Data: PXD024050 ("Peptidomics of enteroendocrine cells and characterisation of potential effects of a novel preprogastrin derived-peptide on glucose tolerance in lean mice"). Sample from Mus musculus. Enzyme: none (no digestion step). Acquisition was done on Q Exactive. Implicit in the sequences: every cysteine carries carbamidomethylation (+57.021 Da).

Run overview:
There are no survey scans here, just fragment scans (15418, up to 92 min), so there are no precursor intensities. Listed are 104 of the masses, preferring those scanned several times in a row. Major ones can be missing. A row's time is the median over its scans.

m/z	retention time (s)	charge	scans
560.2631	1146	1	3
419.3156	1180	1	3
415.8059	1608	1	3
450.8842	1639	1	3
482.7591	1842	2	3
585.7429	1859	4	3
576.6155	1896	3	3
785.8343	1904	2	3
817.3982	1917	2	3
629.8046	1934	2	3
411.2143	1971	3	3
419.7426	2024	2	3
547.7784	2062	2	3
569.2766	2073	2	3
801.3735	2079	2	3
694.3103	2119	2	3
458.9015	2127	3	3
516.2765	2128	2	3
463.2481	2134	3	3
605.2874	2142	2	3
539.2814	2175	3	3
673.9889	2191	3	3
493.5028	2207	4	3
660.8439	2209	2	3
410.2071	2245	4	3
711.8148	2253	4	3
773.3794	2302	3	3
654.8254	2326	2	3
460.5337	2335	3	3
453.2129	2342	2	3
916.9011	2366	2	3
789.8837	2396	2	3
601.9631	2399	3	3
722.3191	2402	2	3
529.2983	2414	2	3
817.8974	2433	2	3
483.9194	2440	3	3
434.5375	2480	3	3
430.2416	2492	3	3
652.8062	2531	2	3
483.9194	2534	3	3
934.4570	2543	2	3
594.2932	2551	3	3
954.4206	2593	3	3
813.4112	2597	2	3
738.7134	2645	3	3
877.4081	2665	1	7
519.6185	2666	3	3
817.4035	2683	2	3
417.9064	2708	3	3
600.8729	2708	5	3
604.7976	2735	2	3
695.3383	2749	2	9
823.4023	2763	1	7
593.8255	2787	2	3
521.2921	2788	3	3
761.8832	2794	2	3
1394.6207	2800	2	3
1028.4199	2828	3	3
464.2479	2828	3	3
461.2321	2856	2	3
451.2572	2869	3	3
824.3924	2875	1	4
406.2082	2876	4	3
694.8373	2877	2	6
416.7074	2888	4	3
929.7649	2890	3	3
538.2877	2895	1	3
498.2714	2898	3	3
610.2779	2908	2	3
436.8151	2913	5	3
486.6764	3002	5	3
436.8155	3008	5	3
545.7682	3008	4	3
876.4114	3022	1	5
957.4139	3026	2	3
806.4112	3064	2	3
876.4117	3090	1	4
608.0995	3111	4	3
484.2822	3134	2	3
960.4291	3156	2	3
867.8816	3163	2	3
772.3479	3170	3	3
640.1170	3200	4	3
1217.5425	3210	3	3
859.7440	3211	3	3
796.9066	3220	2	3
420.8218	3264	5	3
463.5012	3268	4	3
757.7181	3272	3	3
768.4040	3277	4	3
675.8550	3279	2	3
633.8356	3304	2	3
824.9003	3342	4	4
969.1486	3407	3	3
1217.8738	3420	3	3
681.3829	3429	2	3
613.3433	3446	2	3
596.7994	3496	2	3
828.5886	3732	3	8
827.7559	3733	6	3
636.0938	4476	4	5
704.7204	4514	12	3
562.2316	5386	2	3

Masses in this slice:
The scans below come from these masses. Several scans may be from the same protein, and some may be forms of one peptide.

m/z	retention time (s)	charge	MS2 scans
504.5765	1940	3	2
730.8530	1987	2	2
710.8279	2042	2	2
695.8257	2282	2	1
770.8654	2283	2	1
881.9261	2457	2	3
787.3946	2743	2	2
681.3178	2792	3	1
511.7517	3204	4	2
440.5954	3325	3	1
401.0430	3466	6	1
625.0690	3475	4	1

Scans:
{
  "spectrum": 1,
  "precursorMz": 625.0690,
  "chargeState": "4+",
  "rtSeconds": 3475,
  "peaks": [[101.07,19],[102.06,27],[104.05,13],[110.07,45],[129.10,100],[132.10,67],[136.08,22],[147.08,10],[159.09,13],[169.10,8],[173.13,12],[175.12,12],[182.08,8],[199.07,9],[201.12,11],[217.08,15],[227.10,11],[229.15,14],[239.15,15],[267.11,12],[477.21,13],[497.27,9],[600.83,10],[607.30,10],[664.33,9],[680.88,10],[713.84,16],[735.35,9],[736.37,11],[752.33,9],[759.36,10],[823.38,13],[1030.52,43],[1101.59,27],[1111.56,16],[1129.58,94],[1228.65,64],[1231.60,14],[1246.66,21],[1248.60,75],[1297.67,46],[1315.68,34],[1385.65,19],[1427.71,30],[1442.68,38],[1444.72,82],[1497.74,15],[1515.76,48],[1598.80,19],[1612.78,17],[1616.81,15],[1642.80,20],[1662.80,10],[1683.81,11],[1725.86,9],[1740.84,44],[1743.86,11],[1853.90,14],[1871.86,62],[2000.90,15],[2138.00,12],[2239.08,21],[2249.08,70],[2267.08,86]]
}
Explained peaks:
132.10 → y1
497.27 → y4
1030.52 → b9
1129.58 → b10
1228.65 → b11
1315.68 → b12
1444.72 → b13
1515.76 → b14
1616.81 → b15
2267.08 → b20
736.37 → y6-17
2138.00 → y19-17
1111.56 → b10-18
1297.67 → b12-18
1497.74 → b14-18
1598.80 → b15-18
2249.08 → b20-18
1101.59 → a10
2239.08 → a20
199.07 → int. SE-18
217.08 → int. SE
267.11 → int. HE
101.07 → Q immonium
102.06 → E immonium
110.07 → H immonium
Peptide call: KTIETRDGEVVSEATQQQHEVL
Chance of being right: 0.90
From: Desmin (Des, P31001)

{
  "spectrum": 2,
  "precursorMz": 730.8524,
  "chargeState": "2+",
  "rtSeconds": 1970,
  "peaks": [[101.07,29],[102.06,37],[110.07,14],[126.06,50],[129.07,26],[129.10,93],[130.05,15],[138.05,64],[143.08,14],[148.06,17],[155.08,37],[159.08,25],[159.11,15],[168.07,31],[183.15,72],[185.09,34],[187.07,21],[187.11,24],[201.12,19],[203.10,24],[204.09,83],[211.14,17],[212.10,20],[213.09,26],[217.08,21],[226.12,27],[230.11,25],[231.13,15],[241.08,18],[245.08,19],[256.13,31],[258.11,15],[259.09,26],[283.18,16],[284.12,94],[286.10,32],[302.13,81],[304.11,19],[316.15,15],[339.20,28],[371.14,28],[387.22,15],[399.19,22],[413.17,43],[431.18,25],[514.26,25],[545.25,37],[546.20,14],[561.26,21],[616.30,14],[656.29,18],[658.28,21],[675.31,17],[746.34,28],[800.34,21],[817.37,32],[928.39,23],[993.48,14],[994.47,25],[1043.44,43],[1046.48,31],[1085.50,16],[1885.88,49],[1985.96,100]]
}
Explained peaks:
561.26 → y5
675.31 → y6
746.34 → y7
817.37 → y8
1046.48 → y10
187.11 → b2
302.13 → b3
187.07 → y2-18
658.28 → y6-17
800.34 → y8-17
928.39 → y9-17
284.12 → b3-18
159.11 → a2
316.15 → int. SDL
101.07 → Q immonium
Peptide call: VSDLTQAANKNNDA
Chance of being right: 0.99
From: Desmin (Des, P31001)

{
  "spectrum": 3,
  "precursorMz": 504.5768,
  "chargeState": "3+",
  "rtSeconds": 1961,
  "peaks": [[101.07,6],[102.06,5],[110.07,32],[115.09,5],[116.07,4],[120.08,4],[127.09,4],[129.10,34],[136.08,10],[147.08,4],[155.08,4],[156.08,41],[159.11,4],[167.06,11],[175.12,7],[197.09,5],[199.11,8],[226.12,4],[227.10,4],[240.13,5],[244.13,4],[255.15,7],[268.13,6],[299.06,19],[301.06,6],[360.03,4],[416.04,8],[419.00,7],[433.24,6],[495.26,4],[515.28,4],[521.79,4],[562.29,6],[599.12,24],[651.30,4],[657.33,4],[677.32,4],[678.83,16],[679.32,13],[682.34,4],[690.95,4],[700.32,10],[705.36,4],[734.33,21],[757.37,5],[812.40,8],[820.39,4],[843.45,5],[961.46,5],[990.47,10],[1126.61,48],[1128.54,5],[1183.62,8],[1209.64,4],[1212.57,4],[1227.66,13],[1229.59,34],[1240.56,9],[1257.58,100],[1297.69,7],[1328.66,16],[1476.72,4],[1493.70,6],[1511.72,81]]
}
Explained peaks:
156.08 → y1
255.15 → y2
812.40 → y7
700.32 → b6
1128.54 → b10
1257.58 → b11
678.83 → b12^2
1240.56 → b11-17
1229.59 → a11
1511.72 → precursor
102.06 → E immonium
110.07 → H immonium
Peptide call: RETSPEQRGSEVH
Chance of being right: 0.90
From: Desmin (Des, P31001)

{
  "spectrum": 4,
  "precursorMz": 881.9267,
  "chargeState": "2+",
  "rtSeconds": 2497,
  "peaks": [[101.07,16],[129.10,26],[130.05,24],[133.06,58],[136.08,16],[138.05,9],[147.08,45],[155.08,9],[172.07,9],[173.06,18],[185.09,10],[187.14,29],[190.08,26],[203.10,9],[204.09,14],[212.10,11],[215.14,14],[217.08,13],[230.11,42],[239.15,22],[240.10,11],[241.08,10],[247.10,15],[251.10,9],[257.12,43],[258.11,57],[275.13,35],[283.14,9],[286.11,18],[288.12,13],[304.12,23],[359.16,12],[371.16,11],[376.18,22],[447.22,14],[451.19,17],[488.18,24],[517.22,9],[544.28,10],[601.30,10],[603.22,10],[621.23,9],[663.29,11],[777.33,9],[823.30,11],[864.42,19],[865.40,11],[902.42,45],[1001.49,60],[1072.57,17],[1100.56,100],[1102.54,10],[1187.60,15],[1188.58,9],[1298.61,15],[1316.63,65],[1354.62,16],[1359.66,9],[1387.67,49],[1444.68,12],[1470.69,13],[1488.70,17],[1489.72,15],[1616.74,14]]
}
Explained peaks:
147.08 → y1
275.13 → y2
376.18 → y3
447.22 → y4
663.29 → y6
215.14 → b2
902.42 → b8
1001.49 → b9
1100.56 → b10
1187.60 → b11
1316.63 → b12
1387.67 → b13
1488.70 → b14
130.05 → y1-17
257.12 → y2-18
258.11 → y2-17
359.16 → y3-17
1298.61 → b12-18
1470.69 → b14-18
187.14 → a2
1072.57 → a10
173.06 → int. DG
212.10 → int. TQ-18
217.08 → int. SE
230.11 → int. TQ
288.12 → int. SEA
101.07 → Q immonium
Peptide call: TIETRDGEVVSEATQQ
Chance of being right: 0.99
From: Desmin (Des, P31001)

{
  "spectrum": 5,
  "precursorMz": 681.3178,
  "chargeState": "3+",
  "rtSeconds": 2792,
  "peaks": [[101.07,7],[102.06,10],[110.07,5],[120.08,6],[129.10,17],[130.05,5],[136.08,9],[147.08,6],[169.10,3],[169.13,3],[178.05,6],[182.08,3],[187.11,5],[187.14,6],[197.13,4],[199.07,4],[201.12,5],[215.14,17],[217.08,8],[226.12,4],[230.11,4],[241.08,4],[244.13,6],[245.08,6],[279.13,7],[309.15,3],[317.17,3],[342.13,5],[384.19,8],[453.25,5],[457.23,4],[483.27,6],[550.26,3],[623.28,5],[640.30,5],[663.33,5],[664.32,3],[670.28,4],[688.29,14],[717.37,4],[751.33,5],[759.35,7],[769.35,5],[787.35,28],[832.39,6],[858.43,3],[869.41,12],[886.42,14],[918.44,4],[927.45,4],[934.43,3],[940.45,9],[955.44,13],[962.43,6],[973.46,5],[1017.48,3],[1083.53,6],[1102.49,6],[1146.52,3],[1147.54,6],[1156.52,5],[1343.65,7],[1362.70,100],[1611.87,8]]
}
Explained peaks:
384.19 → y3
640.30 → y5
869.41 → y7
940.45 → y8
1156.52 → y10
688.29 → b6
787.35 → b7
886.42 → b8
973.46 → b9
1102.49 → b10
623.28 → y5-17
751.33 → y6-17
670.28 → b6-18
769.35 → b7-18
955.44 → b9-18
102.06 → a1
858.43 → a8
101.07 → Q immonium
110.07 → H immonium
Peptide call: ETRDGEVVSEATQQQHEV
Chance of being right: 0.90
From: Desmin (Des, P31001)

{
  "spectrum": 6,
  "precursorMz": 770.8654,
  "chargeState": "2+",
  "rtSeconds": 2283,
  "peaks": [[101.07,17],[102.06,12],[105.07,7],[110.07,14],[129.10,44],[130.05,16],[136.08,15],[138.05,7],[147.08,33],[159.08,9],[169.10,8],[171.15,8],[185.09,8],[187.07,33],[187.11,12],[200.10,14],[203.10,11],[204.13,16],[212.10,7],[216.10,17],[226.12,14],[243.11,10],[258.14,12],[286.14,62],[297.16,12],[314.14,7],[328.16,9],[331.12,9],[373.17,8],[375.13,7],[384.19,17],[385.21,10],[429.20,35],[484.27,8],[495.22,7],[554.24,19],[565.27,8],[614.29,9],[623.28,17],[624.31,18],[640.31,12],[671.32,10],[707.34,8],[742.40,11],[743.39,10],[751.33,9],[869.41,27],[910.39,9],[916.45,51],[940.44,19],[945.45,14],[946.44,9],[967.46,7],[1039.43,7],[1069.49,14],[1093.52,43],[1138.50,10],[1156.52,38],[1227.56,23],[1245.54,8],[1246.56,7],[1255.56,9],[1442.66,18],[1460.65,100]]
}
Against scan 5, this peptide measures about 501.22 Da lighter. The peaks in common include scan 5's y3, y5, y7, y8 and y10. Moved by the same mass: that scan's b6 to 187.07 (b2 here), b7 to 286.14 (b3 here), b8 to 385.21 (b4 here).
Explained peaks:
384.19 → y3
640.31 → y5
869.41 → y7
940.44 → y8
1069.49 → y9
1156.52 → y10
187.07 → b2
286.14 → b3
385.21 → b4
495.22 → y4-17
623.28 → y5-17
751.33 → y6-17
1138.50 → y10-18
159.08 → a2
258.14 → a3
101.07 → Q immonium
102.06 → E immonium
110.07 → H immonium
Peptide call: GEVVSEATQQQHEV
Chance of being right: 0.99
From: Desmin (Des, P31001)

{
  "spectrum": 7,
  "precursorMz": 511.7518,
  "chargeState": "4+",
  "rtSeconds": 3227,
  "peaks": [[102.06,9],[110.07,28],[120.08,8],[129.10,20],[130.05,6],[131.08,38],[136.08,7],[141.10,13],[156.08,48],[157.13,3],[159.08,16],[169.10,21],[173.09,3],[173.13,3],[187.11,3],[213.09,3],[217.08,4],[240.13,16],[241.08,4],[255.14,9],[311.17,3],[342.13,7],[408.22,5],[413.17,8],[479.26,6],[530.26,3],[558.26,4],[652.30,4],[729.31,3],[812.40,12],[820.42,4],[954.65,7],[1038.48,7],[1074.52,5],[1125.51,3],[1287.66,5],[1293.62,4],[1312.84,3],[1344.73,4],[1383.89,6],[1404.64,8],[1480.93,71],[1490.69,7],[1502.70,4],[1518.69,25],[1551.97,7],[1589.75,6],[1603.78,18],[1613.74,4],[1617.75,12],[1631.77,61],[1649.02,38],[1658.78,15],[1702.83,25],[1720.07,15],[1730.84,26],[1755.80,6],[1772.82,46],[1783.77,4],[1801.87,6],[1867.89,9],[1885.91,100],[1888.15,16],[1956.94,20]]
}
Against scan 3, this peptide measures about 532.27 Da heavier. Shared peaks include scan 3's y1, y2 and y7.
Explained peaks:
156.08 → y1
255.14 → y2
812.40 → y7
1038.48 → y9
1658.78 → y14
1772.82 → y15
1885.91 → y16
1956.94 → y17
159.08 → b2
1755.80 → y15-17
1867.89 → y16-18
131.08 → a2
217.08 → int. SE
102.06 → E immonium
110.07 → H immonium
120.08 → F immonium
Peptide call: SALNFRETSPEQRGSEVH
Chance of being right: 0.99
From: Desmin (Des, P31001)

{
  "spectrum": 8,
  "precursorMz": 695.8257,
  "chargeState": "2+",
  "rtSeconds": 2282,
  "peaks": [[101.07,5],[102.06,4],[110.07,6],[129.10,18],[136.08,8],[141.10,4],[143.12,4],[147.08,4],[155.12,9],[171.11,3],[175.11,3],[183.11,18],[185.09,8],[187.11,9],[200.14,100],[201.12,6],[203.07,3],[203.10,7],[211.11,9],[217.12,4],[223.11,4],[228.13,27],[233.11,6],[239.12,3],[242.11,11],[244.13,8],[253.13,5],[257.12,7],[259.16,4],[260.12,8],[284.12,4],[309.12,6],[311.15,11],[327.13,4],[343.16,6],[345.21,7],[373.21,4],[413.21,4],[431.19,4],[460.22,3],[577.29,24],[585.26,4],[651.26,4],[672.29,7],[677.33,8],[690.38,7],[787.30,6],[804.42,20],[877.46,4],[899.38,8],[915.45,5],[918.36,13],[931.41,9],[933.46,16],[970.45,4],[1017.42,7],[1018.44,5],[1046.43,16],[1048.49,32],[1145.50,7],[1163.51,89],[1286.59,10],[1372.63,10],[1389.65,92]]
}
Explained peaks:
233.11 → y2
577.29 → y5
690.38 → y6
804.42 → y7
933.46 → y8
1048.49 → y9
1163.51 → y10
228.13 → b2
343.16 → b3
970.45 → b8
915.45 → y8-18
1145.50 → y10-18
211.11 → b2-17
200.14 → a2
203.07 → int. SD
102.06 → E immonium
Peptide call: NLDDENIRTSDV
Chance of being right: 0.99
From: Pleckstrin homology domain-containing family A member 2 (Plekha2, Q9ERS5)

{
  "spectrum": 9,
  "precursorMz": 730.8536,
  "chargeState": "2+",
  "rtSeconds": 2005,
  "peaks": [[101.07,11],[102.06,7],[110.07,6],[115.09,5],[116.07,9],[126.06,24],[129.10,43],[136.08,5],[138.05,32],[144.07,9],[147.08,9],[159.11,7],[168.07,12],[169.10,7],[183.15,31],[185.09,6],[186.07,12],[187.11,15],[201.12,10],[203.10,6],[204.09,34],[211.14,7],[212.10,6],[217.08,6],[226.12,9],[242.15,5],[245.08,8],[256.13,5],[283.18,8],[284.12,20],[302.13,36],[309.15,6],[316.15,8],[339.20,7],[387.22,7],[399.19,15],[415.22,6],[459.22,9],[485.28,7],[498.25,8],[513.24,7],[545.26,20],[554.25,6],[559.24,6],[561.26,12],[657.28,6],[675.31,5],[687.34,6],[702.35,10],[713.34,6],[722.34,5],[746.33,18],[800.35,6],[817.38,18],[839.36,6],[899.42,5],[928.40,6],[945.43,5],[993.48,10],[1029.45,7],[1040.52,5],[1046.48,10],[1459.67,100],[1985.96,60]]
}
Same precursor as scan 2. Shared peaks include that scan's b2, b3, y5, y6, y7, y8 and y10.
Explained peaks:
561.26 → y5
675.31 → y6
746.33 → y7
817.38 → y8
945.43 → y9
1046.48 → y10
187.11 → b2
302.13 → b3
415.22 → b4
800.35 → y8-17
928.40 → y9-17
1029.45 → y10-17
169.10 → b2-18
284.12 → b3-18
498.25 → b5-18
159.11 → a2
387.22 → a4
722.34 → precursor-17^2
316.15 → int. SDL
101.07 → Q immonium
Peptide call: VSDLTQAANKNNDA
Chance of being right: 0.99
From: Desmin (Des, P31001)

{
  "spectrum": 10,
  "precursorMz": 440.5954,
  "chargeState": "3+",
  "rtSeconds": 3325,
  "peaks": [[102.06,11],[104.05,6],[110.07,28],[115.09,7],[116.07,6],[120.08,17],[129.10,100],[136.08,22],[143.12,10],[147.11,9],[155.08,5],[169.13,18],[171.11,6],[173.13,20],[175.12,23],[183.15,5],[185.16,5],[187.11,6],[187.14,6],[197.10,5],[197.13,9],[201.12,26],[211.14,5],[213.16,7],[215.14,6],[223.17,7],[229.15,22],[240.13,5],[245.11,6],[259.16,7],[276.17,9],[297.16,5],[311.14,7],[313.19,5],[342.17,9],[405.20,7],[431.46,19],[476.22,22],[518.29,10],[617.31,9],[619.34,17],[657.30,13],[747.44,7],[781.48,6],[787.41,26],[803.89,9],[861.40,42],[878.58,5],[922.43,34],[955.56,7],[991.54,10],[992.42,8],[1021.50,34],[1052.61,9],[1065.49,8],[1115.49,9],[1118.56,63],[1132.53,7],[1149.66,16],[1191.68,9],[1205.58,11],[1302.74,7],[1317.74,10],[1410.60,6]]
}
Explained peaks:
175.12 → y1
276.17 → y2
405.20 → y3
518.29 → y4
619.34 → y5
747.44 → y6
1191.68 → y10
102.06 → E immonium
104.05 → M immonium
Peptide call: KTVMIKTIETR
Chance of being right: 0.90
From: Desmin (Des, P31001)

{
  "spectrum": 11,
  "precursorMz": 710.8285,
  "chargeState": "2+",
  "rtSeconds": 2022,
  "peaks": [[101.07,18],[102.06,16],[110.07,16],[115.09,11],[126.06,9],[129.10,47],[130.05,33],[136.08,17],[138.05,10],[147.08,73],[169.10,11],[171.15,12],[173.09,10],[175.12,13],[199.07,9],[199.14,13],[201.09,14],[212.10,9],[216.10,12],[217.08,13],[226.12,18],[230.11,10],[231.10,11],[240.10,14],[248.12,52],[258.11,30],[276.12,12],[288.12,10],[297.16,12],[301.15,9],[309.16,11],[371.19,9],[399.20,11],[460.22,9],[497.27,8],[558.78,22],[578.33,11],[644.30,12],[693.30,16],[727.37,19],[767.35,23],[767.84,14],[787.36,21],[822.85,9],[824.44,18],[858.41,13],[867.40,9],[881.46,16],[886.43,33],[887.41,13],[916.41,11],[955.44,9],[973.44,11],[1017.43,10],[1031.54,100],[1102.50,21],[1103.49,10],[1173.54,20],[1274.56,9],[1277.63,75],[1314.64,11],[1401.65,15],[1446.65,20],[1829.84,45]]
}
Against scan 5, the neutral mass is about 621.29 Da lighter. Recurring here: scan 5's b7, b8 and b10. Moved by the same mass: scan 5's y7 to 248.12 (y2 here).
Explained peaks:
147.08 → y1
248.12 → y2
231.10 → b2
787.36 → b7
886.43 → b8
1102.50 → b10
1173.54 → b11
130.05 → y1-17
230.11 → y2-18
301.15 → y3-18
1017.43 → y10-17
955.44 → b9-18
102.06 → a1
288.12 → int. SEA
101.07 → Q immonium
Peptide call: ETRDGEVVSEATQ
Chance of being right: 0.90
Alternative assignments: TERDGEVVSEATQ (0.10)
The peaks leave doubt about the order of one residue pair.
From: Desmin (Des, P31001)

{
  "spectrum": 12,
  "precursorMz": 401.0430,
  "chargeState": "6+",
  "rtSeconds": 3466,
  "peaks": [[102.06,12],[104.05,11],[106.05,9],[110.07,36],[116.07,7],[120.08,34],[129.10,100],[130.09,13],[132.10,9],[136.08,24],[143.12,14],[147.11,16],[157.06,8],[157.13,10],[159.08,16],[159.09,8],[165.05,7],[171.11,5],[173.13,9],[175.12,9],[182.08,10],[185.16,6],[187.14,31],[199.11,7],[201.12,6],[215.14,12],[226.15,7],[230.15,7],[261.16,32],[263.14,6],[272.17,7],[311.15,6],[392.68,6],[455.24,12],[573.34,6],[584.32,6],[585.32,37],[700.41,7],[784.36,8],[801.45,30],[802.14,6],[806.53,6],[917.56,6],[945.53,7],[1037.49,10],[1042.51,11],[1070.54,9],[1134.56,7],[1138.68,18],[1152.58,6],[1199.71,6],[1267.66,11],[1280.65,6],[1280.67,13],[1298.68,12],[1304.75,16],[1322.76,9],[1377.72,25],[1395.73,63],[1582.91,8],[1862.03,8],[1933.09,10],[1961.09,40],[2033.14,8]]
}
Explained peaks:
147.11 → y1
585.32 → y10^2
1298.68 → y11
1395.73 → y12
159.08 → b2
129.10 → y1-18
130.09 → y1-17
1280.67 → y11-18
1377.72 → y12-18
102.06 → E immonium
110.07 → H immonium
120.08 → F immonium
Peptide call: SALNFRETSPEQRGSEVHTKK
Chance of being right: 0.90
From: Desmin (Des, P31001)

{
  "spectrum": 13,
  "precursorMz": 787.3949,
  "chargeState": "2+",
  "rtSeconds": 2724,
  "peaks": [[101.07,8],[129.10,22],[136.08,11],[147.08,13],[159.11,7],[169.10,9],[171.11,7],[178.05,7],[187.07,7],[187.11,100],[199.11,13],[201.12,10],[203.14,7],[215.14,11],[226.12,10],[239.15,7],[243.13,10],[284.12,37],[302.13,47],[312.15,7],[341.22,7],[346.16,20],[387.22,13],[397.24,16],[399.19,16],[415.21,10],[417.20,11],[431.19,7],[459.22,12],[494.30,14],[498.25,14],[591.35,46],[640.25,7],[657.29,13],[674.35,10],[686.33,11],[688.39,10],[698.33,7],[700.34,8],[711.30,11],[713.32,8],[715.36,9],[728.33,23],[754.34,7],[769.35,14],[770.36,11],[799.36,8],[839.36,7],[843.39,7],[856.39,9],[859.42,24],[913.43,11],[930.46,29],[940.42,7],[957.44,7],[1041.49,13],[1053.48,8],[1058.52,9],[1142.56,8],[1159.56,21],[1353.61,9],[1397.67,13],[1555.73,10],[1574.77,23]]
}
Against scan 9, this peptide measures about 113.08 Da heavier. Shared peaks include that scan's b2, b3 and b4. Moved by the same mass: scan 9's y5 to 674.35 (y6 here), y7 to 859.42 (y8 here), y8 to 930.46 (y9 here), y9 to 1058.52 (y10 here), y10 to 1159.56 (y11 here).
Explained peaks:
203.14 → y2
674.35 → y6
859.42 → y8
930.46 → y9
1058.52 → y10
1159.56 → y11
187.11 → b2
302.13 → b3
415.21 → b4
715.36 → b7
686.33 → b13^2
913.43 → y9-17
1041.49 → y10-17
169.10 → b2-18
284.12 → b3-18
498.25 → b5-18
698.33 → b7-17
159.11 → a2
387.22 → a4
187.07 → int. DA
215.14 → int. LT
417.20 → int. SDLT
101.07 → Q immonium
Peptide call: VSDLTQAANKNNDAL
Chance of being right: 0.99
From: Desmin (Des, P31001)

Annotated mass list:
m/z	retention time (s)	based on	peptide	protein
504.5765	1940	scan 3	RETSPEQRGSEVH	Des
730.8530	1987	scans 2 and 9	VSDLTQAANKNNDA	Des
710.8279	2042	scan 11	ETRDGEVVSEATQ	Des
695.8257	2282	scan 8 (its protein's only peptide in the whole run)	NLDDENIRTSDV	Plekha2 (rests on one peptide)
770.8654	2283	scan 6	GEVVSEATQQQHEV	Des
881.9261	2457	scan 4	TIETRDGEVVSEATQQ	Des
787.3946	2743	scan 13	VSDLTQAANKNNDAL	Des
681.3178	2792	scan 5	ETRDGEVVSEATQQQHEV	Des
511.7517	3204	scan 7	SALNFRETSPEQRGSEVH	Des
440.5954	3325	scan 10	KTVMIKTIETR	Des
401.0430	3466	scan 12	SALNFRETSPEQRGSEVHTKK	Des
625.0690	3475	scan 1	KTIETRDGEVVSEATQQQHEVL	Des

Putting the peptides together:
- Scans 1, 2, 3, 4, 5, 6, 7, 9, 10, 11, 12 and 13: 11 peptides of Desmin (Des, P31001). These scans cover residues 299-313 and 423-469 of its 469 residues.